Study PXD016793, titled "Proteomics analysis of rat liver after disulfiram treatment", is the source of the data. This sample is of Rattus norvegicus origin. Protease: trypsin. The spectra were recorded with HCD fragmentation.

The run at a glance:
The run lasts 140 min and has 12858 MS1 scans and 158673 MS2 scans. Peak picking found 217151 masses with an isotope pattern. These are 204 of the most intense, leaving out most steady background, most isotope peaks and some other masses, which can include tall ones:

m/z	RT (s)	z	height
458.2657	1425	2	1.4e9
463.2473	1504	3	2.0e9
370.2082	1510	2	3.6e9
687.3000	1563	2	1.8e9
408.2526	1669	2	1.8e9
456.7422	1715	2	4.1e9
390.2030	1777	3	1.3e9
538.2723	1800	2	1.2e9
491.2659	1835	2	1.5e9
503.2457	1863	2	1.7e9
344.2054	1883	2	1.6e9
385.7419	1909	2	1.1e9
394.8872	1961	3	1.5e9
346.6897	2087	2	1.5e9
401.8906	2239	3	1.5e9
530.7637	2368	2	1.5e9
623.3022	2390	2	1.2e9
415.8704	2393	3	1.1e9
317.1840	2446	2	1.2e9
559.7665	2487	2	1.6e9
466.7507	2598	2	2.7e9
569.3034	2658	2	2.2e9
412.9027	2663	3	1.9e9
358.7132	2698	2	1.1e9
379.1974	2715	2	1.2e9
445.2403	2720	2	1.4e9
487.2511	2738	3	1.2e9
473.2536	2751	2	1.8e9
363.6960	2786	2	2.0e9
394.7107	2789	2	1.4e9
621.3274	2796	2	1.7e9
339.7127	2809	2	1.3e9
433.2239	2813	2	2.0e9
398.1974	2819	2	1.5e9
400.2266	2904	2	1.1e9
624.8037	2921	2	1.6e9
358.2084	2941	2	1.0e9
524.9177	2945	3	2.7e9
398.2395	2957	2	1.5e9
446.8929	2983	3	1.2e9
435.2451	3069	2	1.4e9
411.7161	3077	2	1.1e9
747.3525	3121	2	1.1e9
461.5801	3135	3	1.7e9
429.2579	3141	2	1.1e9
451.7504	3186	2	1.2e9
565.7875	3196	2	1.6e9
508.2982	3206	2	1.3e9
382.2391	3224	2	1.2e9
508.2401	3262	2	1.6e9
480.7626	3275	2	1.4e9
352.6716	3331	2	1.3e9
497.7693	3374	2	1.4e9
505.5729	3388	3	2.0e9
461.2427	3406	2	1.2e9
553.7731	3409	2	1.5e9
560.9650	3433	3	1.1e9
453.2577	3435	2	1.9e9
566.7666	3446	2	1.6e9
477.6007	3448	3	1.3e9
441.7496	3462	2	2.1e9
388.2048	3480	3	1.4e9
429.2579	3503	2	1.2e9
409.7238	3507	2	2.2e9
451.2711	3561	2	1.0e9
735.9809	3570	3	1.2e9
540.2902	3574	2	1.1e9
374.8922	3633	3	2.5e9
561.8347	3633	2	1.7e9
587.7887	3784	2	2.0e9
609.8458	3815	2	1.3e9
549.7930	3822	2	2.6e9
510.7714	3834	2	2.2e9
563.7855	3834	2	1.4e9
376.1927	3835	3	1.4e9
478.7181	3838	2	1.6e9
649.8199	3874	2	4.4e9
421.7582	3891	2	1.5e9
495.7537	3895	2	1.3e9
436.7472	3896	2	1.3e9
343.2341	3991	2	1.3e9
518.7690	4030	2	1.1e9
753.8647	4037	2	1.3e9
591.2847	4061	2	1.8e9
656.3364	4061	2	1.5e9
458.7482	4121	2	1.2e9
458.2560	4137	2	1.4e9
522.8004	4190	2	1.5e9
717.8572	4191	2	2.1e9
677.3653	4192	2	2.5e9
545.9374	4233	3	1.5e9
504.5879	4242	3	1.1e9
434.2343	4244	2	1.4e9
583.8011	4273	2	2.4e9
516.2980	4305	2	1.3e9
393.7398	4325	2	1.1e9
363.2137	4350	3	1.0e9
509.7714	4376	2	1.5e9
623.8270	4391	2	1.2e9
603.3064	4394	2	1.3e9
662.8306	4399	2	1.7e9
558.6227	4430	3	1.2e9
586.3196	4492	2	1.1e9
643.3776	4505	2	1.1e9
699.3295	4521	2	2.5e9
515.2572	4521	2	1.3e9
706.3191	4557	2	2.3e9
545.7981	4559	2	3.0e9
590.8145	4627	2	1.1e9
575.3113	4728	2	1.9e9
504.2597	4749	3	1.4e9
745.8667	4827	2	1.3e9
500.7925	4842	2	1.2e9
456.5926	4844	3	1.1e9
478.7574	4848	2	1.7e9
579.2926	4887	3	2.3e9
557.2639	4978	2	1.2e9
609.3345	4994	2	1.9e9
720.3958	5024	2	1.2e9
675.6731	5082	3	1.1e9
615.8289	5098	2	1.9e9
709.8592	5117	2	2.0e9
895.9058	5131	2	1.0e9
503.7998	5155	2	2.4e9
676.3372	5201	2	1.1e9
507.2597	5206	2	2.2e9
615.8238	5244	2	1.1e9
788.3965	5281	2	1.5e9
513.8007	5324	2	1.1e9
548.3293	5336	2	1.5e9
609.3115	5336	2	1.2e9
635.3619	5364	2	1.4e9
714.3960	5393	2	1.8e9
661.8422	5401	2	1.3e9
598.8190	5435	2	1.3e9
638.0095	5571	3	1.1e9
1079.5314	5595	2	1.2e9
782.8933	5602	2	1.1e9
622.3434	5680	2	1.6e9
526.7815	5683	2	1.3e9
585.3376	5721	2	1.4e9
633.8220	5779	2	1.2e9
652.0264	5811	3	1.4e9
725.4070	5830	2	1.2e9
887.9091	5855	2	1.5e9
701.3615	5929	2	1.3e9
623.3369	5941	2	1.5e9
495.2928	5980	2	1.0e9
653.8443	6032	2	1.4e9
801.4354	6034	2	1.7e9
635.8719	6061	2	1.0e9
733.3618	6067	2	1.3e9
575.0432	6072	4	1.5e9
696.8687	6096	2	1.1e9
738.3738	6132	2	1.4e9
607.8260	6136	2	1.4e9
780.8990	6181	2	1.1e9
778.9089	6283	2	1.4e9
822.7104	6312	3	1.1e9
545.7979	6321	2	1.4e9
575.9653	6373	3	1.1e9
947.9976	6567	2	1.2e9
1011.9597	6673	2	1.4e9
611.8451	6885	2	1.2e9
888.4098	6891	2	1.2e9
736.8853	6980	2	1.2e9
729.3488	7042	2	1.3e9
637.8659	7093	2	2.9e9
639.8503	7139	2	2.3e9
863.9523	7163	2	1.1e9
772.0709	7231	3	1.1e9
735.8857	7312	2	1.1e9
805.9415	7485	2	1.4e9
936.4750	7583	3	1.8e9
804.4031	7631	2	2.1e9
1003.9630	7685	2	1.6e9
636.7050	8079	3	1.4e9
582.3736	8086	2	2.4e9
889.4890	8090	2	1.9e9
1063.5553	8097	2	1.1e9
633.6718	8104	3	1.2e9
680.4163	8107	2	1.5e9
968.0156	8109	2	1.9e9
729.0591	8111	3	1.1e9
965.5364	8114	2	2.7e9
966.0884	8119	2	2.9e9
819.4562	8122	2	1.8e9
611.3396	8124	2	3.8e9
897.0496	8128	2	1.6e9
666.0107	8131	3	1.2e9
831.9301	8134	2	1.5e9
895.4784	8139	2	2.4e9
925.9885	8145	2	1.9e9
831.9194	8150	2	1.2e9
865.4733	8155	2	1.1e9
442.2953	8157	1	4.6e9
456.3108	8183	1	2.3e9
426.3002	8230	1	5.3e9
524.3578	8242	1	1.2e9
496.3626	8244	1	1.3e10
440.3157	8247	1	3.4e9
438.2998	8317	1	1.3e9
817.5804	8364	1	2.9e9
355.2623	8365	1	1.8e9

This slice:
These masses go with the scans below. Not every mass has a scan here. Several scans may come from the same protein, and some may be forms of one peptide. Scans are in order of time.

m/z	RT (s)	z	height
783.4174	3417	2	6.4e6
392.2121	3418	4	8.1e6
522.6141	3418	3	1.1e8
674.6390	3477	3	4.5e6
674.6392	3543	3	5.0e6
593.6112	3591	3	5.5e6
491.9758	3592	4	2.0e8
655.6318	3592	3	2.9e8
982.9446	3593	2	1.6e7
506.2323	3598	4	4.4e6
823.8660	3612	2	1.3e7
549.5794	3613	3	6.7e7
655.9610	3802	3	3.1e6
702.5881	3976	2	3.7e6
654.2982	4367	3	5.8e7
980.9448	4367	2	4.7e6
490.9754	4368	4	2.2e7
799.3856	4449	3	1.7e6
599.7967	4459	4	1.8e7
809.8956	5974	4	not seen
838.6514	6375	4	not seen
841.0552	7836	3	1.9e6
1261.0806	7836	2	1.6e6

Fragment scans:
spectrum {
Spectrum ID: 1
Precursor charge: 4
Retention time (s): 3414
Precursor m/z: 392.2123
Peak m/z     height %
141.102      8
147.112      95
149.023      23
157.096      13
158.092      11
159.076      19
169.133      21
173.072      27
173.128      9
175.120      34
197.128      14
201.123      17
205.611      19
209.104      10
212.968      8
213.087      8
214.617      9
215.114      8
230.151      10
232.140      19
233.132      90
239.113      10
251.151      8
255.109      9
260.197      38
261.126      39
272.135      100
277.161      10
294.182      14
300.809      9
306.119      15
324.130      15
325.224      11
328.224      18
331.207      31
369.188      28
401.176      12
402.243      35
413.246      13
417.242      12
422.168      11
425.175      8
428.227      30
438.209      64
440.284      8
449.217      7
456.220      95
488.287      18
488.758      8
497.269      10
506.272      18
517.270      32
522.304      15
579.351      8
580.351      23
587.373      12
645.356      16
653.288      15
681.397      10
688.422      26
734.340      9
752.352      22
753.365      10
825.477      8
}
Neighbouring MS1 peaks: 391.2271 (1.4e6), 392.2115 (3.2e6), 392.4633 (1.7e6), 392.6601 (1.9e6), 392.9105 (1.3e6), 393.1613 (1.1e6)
Matched peaks: 272.135: b2; 147.112: y1; 456.220: b4; 438.209: b4-H2O; 260.197: y2; 428.227: a4; 369.188: b3; 688.422: y6; 506.272: y9 2+; 306.119: internal-GEH-H2O; 324.130: internal-GEH; 413.246: y7 2+; 587.373: y5; 497.269: y9-H2O 2+; 255.109: b2-NH3; 825.477: y7; 425.175: internal-GEHT
Interpretation: RDPSVGEHTVEVLK
Confidence: confident

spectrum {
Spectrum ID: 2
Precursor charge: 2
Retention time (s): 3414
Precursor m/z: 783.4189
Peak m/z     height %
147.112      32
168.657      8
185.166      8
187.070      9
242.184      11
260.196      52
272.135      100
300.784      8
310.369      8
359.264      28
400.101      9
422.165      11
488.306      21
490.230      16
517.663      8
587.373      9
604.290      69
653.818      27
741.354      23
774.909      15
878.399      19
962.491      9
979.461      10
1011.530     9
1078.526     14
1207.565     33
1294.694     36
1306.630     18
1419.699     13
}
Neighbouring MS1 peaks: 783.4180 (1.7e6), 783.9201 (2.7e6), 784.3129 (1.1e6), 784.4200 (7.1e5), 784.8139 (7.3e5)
Same neutral mass as scan 1, at another charge and at about the same time. Shared peaks include that scan's b2, y1, y2 and y5.
Matched peaks: 272.135: b2; 604.290: b11 2+; 260.196: y2; 1294.694: y12; 1207.565: b11; 147.112: y1; 359.264: y3; 653.818: b12 2+; 741.354: b7; 488.306: y4; 878.399: b8; 1306.630: b12; 490.230: b9 2+; 774.909: precursor-NH3 2+; 1078.526: b10; 1419.699: b13; 242.184: y2-H2O; 979.461: b9; 1011.530: y9; 587.373: y5; 187.070: internal-GE
Interpretation: RDPSVGEHTVEVLK
Confidence: confident

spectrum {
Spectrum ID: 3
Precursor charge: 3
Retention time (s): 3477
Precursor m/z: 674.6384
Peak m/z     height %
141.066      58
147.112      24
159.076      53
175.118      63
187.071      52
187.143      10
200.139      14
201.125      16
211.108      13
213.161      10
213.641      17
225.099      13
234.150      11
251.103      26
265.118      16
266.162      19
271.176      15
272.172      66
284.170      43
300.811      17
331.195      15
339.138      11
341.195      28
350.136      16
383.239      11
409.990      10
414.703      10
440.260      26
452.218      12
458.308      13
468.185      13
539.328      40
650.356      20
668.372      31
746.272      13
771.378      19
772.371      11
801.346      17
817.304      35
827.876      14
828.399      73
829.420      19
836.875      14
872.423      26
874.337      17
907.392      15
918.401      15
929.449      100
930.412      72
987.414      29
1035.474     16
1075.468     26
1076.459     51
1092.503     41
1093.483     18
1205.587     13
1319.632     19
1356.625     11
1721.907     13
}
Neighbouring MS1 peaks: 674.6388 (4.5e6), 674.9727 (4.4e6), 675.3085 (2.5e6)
Matched peaks: 929.449: y7; 828.399: y6; 930.412: b8; 159.076: a2; 187.071: b2; 1092.503: y8; 539.328: y4; 817.304: b7; 668.372: y5; 341.195: y2; 1075.468: b9-H2O; 440.260: y3; 147.112: y1; 650.356: y5-H2O; 1319.632: y10; 350.136: b3; 265.118: internal-YT; 836.875: y13 2+; 827.876: y13-H2O 2+; 468.185: internal-ESHN; 1205.587: y9; 225.099: internal-SH; 339.138: internal-SHN; 772.371: y12 2+; 414.703: y6 2+
Interpretation: ADYESHNLYTC(cam)EVVH(cam)K
Confidence: unlikely
Other candidates: ADYESHNLYTC(cam)E(cam)VVHK (unlikely)
The fragments leave the site open.

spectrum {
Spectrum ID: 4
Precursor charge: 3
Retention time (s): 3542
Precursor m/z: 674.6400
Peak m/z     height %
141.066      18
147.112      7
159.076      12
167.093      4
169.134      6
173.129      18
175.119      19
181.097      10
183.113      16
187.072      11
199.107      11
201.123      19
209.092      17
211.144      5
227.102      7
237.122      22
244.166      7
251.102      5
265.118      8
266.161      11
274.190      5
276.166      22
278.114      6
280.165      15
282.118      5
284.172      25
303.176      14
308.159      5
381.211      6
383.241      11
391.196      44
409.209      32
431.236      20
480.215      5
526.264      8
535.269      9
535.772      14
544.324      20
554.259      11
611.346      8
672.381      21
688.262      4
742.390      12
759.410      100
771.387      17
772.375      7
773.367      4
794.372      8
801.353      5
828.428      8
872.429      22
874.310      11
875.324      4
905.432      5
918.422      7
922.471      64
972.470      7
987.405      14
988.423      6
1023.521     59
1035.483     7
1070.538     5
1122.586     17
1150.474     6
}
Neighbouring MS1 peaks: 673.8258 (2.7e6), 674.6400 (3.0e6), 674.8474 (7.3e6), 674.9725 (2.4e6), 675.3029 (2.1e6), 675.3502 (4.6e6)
Matched peaks: 284.172: y2; 872.429: y7; 771.387: y6; 987.405: b8; 159.076: a2; 383.241: y3; 187.072: b2; 266.161: y2-H2O; 611.346: y5; 1035.483: y8; 147.112: y1; 772.375: y12 2+; 918.422: y14 2+; 1150.474: b9
Interpretation: ADYESH(cam)NLYTC(cam)EVVHK
Confidence: likely

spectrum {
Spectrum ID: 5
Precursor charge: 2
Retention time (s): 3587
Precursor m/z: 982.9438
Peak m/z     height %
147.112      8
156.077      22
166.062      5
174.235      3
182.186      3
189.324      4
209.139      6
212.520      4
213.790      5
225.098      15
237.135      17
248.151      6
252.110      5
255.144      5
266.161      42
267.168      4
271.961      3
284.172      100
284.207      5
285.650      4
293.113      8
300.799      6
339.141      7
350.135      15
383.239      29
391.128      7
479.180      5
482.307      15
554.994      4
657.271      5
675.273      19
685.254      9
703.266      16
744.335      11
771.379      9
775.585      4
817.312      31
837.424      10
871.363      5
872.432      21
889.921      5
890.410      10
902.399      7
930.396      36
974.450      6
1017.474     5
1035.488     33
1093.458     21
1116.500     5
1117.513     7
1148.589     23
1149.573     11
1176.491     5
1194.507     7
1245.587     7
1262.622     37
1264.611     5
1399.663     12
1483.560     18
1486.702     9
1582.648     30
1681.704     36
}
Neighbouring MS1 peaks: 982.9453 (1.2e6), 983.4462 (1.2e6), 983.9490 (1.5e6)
Matched peaks: 284.172: y2; 266.161: y2-H2O; 1262.622: y10; 1681.704: b14; 930.396: b8; 1035.488: y8; 817.312: b7; 1582.648: b13; 383.239: y3; 1148.589: y9; 872.432: y7; 1093.458: b9; 675.273: a6; 1483.560: b12; 237.135: internal-VH; 703.266: b6; 225.098: internal-SH; 350.135: b3; 482.307: y4; 1399.663: y11; 771.379: y6; 1486.702: y12; 685.254: b6-H2O; 147.112: y1; 293.113: internal-YE; 1245.587: y10-NH3; 1194.507: b10; 339.141: internal-SHN; 902.399: a8; 391.128: internal-TC(cam)E; 209.139: internal-VH-CO; 1176.491: b10-H2O; 889.921: y14 2+; 1017.474: y8-H2O; 252.110: internal-HN; 479.180: b4
Interpretation: ADYESHNLYTC(cam)EVVHK
Confidence: confident

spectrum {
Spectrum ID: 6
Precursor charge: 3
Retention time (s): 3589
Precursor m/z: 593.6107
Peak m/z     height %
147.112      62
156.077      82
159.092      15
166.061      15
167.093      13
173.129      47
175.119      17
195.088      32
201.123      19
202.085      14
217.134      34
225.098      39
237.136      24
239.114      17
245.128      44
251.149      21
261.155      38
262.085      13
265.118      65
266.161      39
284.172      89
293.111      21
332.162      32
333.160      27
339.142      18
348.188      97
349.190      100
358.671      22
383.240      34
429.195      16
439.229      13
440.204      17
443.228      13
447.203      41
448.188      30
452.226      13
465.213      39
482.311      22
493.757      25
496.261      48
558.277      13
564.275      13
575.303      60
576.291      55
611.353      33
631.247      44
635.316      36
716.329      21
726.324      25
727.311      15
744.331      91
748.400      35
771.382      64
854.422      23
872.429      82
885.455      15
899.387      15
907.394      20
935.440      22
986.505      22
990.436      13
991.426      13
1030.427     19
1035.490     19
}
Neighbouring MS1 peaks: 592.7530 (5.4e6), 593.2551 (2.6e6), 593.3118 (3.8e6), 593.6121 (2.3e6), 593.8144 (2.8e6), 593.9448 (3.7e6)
Relative to scan 5, the neutral mass is about 186.06 Da lighter. The two peak together, so the shorter may have broken off the longer in the ion source. Shared peaks include that scan's y1, y2, y3, y4, y6, y7 and y8. Moved by the same mass: scan 5's b4 to 293.111 (b2 here), b7 to 631.247 (b5 here), b8 to 744.331 (b6 here), b9 to 907.394 (b7 here).
Matched peaks: 744.331: b6; 284.172: y2; 872.429: y7; 265.118: a2; 771.382: y6; 147.112: y1; 631.247: b5; 266.161: y2-H2O; 383.240: y3; 611.353: y5; 726.324: b6-H2O; 854.422: y7-H2O; 482.311: y4; 293.111: b2; 907.394: b7; 1035.490: y8; 339.142: internal-SHN; 727.311: b6-NH3; 452.226: internal-SHNL; 990.436: b8-H2O
Interpretation: YESHNLYTC(cam)EVVHK
Confidence: confident

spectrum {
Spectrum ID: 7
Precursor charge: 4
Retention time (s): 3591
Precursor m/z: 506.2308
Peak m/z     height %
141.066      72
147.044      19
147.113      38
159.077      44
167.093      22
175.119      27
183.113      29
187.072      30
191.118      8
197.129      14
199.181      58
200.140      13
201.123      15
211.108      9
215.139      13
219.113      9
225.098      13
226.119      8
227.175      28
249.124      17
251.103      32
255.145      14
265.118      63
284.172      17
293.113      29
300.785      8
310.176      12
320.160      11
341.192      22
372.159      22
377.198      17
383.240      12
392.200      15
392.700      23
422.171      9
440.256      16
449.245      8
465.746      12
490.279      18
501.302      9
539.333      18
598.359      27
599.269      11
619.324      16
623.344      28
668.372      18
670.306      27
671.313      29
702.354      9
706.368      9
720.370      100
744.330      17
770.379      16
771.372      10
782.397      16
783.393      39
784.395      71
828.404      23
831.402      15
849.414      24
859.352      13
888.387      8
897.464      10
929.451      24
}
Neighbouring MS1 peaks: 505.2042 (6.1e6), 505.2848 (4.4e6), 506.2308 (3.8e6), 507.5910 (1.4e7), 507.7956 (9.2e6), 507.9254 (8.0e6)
Compared with scan 5, this peptide measures about 57.02 Da heavier. The peaks in common include scan 5's y1. Moved by the same mass: that scan's y2 to 341.192, y3 to 440.256, y4 to 539.333, y6 to 828.404, y7 to 929.451.
Matched peaks: 159.077: a2; 147.113: y1; 187.072: b2; 929.451: y7; 828.404: y6; 341.192: y2; 668.372: y5; 539.333: y4; 440.256: y3
Interpretation: ADYESHNLYTC(cam)EVVH(cam)K
Confidence: likely

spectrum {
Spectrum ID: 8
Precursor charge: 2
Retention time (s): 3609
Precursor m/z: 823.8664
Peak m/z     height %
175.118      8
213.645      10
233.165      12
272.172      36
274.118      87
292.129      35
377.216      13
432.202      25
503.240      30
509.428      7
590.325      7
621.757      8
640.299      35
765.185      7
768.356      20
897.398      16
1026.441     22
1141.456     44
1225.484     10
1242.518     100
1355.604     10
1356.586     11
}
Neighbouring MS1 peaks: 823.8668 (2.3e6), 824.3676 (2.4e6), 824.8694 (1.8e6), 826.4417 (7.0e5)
Matched peaks: 1242.518: y10; 274.118: b3-H2O; 1141.456: y9; 272.172: y2; 640.299: y5; 292.129: b3; 503.240: y4; 432.202: y3; 1026.441: y8; 768.356: y6; 897.398: y7; 1355.604: y11; 1225.484: y10-NH3; 175.118: y1; 621.757: y10 2+
Interpretation: GSFITDEEQHAC(cam)PR
Confidence: confident

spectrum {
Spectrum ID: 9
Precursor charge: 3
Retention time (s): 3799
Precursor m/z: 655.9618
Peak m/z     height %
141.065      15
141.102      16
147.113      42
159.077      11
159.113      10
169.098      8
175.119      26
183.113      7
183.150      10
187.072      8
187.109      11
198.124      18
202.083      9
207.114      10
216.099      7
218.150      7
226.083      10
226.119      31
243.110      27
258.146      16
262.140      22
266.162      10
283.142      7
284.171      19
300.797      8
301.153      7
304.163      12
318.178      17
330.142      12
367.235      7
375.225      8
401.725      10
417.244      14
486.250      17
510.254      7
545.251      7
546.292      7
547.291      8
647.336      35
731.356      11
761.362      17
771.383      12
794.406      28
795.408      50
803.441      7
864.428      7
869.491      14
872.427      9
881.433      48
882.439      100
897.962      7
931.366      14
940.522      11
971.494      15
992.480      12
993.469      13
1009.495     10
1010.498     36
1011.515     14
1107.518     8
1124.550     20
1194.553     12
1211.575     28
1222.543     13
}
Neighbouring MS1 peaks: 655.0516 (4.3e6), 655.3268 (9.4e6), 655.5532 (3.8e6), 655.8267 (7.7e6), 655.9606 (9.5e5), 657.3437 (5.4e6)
Relative to scan 5, this peptide measures about 0.99 Da heavier. Shared peaks include that scan's y1, y2, y6 and y7. Shifted by that mass: that scan's b8 to 931.366.
Matched peaks: 147.113: y1; 284.171: y2; 931.366: b8; 771.383: y6; 159.077: a2; 266.162: y2-H2O; 872.427: y7; 187.072: b2
Interpretation: ADYESHN(deam)LYTC(cam)EVVHK
Confidence: likely

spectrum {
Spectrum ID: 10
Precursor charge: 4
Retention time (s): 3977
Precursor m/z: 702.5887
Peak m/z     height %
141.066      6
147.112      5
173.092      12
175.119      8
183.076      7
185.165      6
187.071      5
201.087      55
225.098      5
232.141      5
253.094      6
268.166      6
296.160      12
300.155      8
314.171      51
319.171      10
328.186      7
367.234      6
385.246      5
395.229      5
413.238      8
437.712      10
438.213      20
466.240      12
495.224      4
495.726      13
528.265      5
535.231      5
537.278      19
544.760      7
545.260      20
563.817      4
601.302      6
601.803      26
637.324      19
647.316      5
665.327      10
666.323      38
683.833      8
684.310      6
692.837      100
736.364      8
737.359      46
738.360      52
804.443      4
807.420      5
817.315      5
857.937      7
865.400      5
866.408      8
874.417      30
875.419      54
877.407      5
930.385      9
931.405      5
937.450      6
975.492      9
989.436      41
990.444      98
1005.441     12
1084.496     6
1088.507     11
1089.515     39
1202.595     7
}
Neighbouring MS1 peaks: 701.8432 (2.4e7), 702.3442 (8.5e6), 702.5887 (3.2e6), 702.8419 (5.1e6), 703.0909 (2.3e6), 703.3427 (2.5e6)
Matched peaks: 874.417: y22 3+; 930.385: b8; 857.937: y15 2+; 807.420: y14 2+; 817.315: b7; 187.071: b2; 147.112: y1; 804.443: y8; 563.817: y10 2+
Interpretation: ADYESHNLYTC(cam)EVVH(cam)KTSSSPVVK
Confidence: unlikely
Other candidates: ADYESHNLYTC(cam)EVVHK(cam)TSSSPVVK (unlikely)
The fragments leave the site open.

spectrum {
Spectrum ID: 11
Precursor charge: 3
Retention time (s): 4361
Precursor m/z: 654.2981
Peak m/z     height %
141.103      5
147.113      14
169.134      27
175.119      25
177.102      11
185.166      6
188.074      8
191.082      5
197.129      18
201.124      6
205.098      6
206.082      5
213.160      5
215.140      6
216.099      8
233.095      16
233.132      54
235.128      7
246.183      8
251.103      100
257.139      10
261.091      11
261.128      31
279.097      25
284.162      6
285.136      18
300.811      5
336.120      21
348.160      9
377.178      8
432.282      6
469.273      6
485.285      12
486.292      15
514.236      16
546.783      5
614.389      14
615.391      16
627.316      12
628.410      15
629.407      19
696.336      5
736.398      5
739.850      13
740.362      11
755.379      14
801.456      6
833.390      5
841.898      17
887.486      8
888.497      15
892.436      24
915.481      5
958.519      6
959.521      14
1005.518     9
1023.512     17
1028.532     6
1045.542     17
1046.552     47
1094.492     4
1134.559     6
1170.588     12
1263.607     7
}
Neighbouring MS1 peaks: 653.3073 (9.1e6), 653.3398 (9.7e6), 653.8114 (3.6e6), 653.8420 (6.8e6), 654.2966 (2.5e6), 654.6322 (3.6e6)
Matched peaks: 251.103: a2; 279.097: b2; 175.119: y1; 892.436: y7; 336.120: b3; 841.898: y14 2+; 514.236: y4; 755.379: y6; 739.850: y12 2+; 627.316: y5; 1005.518: y8; 377.178: y3; 1263.607: y10; 1134.559: y9; 833.390: y14-NH3 2+; 696.336: y11 2+
Interpretation: DYGFSQEEIHQLHSDR
Confidence: confident
Probable second peptide in the scan: M(ox)LSASGDPVSVVK, charge 2, m/z 653.34; its peaks: 147.113: y1; 246.183: y2; 261.128: b2; 348.160: b3; 432.282: y4; 887.486: y9; 958.519: y10

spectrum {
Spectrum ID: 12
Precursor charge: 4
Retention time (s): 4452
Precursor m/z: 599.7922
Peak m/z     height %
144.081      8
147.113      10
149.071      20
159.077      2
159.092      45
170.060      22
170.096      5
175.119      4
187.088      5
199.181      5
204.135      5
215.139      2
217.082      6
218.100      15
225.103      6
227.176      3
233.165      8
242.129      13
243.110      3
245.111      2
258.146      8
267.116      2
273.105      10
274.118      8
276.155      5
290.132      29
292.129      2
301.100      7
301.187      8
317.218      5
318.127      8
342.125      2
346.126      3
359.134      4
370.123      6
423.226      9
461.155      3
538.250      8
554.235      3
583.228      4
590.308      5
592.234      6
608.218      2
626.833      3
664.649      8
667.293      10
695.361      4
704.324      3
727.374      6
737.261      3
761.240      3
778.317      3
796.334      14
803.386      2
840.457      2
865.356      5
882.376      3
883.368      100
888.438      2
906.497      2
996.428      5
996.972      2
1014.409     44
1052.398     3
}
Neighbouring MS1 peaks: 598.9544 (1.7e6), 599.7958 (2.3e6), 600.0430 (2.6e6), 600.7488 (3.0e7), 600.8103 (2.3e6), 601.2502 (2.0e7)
Matched peaks: 274.118: b3-H2O; 664.649: y17 3+; 175.119: y1; 695.361: y12 2+; 626.833: y11 2+; 292.129: b3; 888.438: y15 2+
Interpretation: GSFITDEEQHAC(cam)PRPAPQLSR
Confidence: probable
Probable second peptide in the scan: WMSEEDFEK, charge 2, m/z 600.75; its peaks: 147.113: y1; 276.155: y2; 318.127: b2; 423.226: y3; 538.250: y4; 667.293: y5; 796.334: y6; 883.368: y7; 1014.409: y8

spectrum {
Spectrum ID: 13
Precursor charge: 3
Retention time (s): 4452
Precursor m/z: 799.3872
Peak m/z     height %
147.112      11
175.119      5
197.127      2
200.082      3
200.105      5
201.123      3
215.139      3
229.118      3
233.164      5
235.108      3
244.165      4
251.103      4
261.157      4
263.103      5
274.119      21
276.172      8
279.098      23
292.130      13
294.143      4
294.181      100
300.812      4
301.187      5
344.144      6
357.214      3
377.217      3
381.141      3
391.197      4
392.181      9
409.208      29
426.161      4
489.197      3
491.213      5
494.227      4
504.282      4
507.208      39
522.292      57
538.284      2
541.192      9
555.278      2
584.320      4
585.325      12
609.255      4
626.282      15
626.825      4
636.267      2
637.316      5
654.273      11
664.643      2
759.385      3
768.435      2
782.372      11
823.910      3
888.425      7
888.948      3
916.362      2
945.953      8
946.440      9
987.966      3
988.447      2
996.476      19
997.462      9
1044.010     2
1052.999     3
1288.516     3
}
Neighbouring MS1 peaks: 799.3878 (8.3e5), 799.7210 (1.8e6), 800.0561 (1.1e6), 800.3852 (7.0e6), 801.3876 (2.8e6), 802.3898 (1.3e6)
The same neutral mass as scan 12, at another charge and at about the same time. Shared peaks include scan 12's b3, y1, y11 2+ and y15 2+.
Matched peaks: 274.119: b3-H2O; 996.476: y17 2+; 292.130: b3; 945.953: y16 2+; 888.425: y15 2+; 175.119: y1; 626.825: y11 2+; 1052.999: y18 2+; 823.910: y14 2+; 987.966: y17-NH3 2+; 759.385: y13 2+; 1044.010: y18-H2O 2+; 768.435: y7
Interpretation: GSFITDEEQHAC(cam)PRPAPQLSR
Confidence: probable

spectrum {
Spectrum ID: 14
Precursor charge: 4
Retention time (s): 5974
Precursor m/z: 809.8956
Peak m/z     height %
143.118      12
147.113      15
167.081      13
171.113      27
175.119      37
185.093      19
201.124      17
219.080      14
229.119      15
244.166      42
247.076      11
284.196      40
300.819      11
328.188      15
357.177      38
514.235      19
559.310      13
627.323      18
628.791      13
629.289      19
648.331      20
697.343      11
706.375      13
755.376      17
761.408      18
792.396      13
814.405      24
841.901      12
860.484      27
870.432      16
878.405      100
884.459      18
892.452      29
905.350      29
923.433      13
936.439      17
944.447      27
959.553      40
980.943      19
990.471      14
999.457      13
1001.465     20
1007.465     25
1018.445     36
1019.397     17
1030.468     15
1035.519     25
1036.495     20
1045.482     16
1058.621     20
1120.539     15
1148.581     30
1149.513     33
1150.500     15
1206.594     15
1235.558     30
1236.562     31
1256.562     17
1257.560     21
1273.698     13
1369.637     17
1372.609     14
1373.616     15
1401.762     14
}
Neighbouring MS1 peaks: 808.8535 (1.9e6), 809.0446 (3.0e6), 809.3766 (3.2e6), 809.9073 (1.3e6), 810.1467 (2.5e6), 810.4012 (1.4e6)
Against scan 11, the neutral mass is about 1275.68 Da heavier. Recurring here: that scan's y1, y4, y5, y6, y7 and y14 2+.
Matched peaks: 175.119: y1; 1148.581: b11; 892.452: y7; 1035.519: b10; 1036.495: y17-NH3 2+; 185.093: b2; 980.943: y16 2+; 514.235: y4; 627.323: y5; 755.376: y6; 936.439: b9; 1206.594: y20-H2O 2+; 328.188: internal-VEV; 167.081: b2-H2O; 923.433: y15 2+; 841.901: y14 2+
Interpretation: PSVGEHTVEVLKDYGFSQEEIHQLHSDR
Confidence: probable

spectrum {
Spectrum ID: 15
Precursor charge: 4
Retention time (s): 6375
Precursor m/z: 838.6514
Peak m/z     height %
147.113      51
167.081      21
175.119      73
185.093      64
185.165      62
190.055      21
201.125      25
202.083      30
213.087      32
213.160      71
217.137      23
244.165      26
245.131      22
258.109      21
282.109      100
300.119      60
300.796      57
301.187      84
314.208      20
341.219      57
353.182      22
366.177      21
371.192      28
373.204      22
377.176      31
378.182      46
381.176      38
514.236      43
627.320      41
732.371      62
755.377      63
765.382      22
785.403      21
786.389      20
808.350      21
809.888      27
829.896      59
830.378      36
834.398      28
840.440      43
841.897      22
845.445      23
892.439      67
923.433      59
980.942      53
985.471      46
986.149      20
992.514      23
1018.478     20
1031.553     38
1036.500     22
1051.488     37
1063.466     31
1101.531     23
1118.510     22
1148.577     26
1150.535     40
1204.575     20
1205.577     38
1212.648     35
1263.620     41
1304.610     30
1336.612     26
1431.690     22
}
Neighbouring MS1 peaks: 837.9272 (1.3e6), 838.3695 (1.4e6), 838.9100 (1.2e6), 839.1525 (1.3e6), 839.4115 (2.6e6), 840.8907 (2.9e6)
Against scan 14, the neutral mass is about 115.02 Da heavier. Recurring here: that scan's y1, y4, y5, y6, y7, y14 2+, y15 2+ and y16 2+. Moved by the same mass: scan 14's b2 to 300.119 (b3 here), b10 to 1150.535 (b11 here), b11 to 1263.620 (b12 here).
Matched peaks: 282.109: b3-H2O; 175.119: y1; 892.439: y7; 185.093: a2; 755.377: y6; 300.119: b3; 923.433: y15 2+; 980.942: y16 2+; 514.236: y4; 627.320: y5; 1263.620: b12; 1150.535: b11; 381.176: b4-H2O; 213.087: b2; 377.176: y3; 834.398: precursor-NH3 4+; 1101.531: y18 2+; 841.897: y14 2+
Interpretation: DPSVGEHTVEVLKDYGFSQEEIHQLHSDR
Confidence: confident

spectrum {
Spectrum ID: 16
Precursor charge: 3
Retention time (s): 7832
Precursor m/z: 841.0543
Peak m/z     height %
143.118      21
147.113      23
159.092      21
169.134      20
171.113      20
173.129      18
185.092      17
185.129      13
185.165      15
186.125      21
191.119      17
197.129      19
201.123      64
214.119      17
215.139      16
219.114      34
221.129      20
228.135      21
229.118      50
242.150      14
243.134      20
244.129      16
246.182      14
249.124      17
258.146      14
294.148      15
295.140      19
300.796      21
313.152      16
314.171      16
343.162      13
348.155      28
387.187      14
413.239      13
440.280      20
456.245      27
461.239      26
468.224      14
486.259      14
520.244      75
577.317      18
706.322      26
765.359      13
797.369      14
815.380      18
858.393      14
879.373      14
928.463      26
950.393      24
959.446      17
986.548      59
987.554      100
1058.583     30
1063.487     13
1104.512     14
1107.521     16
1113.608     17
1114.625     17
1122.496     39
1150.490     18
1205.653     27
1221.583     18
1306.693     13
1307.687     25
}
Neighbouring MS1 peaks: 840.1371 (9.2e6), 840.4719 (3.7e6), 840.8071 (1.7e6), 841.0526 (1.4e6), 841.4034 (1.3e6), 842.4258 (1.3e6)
Matched peaks: 520.244: y4; 456.245: y4-CH4SO; 928.463: b9; 706.322: y5; 950.393: y7; 147.113: y1; 228.135: b3; 143.118: a2; 159.092: Imm-W; 171.113: b2; 295.140: internal-PSQ-H2O; 815.380: b8; 313.152: internal-PSQ; 294.148: y2; 387.187: internal-GLES; 797.369: b8-H2O; 413.239: internal-LGLE; 1063.487: y8
Interpretation: GLGLESEELPSQMSIEDWPEM(ox)K
Confidence: confident

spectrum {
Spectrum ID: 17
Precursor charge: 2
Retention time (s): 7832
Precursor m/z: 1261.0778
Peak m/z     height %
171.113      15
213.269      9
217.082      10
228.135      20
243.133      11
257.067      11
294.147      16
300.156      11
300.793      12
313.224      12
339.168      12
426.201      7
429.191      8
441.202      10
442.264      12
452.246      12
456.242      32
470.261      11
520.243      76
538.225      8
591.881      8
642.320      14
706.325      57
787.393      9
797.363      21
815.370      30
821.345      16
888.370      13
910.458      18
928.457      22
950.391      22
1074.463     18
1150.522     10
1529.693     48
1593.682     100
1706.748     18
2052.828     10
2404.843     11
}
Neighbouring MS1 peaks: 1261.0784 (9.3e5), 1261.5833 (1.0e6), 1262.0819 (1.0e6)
Same neutral mass as scan 16, at another charge and at about the same time. The peaks in common include scan 16's b2, b3, b8, b9, y2, y4, y5 and y7.
Matched peaks: 1593.682: y13; 520.243: y4; 706.325: y5; 1529.693: y13-CH4SO; 456.242: y4-CH4SO; 815.370: b8; 950.391: y7; 928.457: b9; 797.363: y13 2+; 228.135: b3; 1706.748: y14; 910.458: b9-H2O; 294.147: y2; 821.345: y6; 171.113: b2; 642.320: y5-CH4SO; 452.246: b5-H2O; 442.264: a5; 470.261: b5; 243.133: internal-LE; 300.156: internal-GLE; 1150.522: y9; 217.082: internal-ES
Interpretation: GLGLESEELPSQMSIEDWPEM(ox)K
Confidence: confident

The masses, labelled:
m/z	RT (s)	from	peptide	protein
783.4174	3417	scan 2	RDPSVGEHTVEVLK	Amacr
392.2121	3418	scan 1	RDPSVGEHTVEVLK	Amacr
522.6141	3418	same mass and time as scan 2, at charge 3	RDPSVGEHTVEVLK	Amacr
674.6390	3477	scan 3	ADYESHNLYTC(cam)EVVH(cam)K (only a guess)	Ig kappa chain C region, B allele (P01835), if the peptide is right
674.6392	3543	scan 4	ADYESH(cam)NLYTC(cam)EVVHK (uncertain)	Ig kappa chain C region, B allele (P01835), if the peptide is right
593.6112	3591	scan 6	YESHNLYTC(cam)EVVHK	Ig kappa chain C region, B allele (P01835)
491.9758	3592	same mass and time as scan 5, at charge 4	ADYESHNLYTC(cam)EVVHK	Ig kappa chain C region, B allele (P01835)
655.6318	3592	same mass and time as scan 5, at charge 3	ADYESHNLYTC(cam)EVVHK	Ig kappa chain C region, B allele (P01835)
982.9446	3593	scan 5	ADYESHNLYTC(cam)EVVHK	Ig kappa chain C region, B allele (P01835)
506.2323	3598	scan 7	ADYESHNLYTC(cam)EVVH(cam)K (uncertain)	Ig kappa chain C region, B allele (P01835), if the peptide is right
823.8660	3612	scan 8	GSFITDEEQHAC(cam)PR	Amacr
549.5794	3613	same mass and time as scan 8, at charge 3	GSFITDEEQHAC(cam)PR	Amacr
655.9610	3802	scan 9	ADYESHN(deam)LYTC(cam)EVVHK (uncertain)	Ig kappa chain C region, B allele (P01835), if the peptide is right
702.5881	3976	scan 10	ADYESHNLYTC(cam)EVVH(cam)KTSSSPVVK (only a guess)	Ig kappa chain C region, B allele (P01835), if the peptide is right
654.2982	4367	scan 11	DYGFSQEEIHQLHSDR	Amacr
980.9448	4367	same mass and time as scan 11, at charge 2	DYGFSQEEIHQLHSDR	Amacr
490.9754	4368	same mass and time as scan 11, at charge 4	DYGFSQEEIHQLHSDR	Amacr
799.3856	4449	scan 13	GSFITDEEQHAC(cam)PRPAPQLSR	Amacr
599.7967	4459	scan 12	GSFITDEEQHAC(cam)PRPAPQLSR	Amacr
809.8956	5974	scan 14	PSVGEHTVEVLKDYGFSQEEIHQLHSDR	Amacr
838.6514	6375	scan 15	DPSVGEHTVEVLKDYGFSQEEIHQLHSDR	Amacr
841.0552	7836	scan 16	GLGLESEELPSQMSIEDWPEM(ox)K	Amacr
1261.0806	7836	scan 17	GLGLESEELPSQMSIEDWPEM(ox)K	Amacr

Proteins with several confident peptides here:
- Scans 1, 2, 8, 11, 12, 13, 14, 15, 16 and 17: 7 peptides of Alpha-methylacyl-CoA racemase (Amacr, P70473). These scans cover residues 247-268, 313-333 and 342-371 of its 382 residues.
- Scans 5 and 6: 2 peptides of Ig kappa chain C region, B allele (P01835). These scans cover residues 76-91 of its 106 residues. Scans 3, 4, 7, 9 and 10 may belong here too.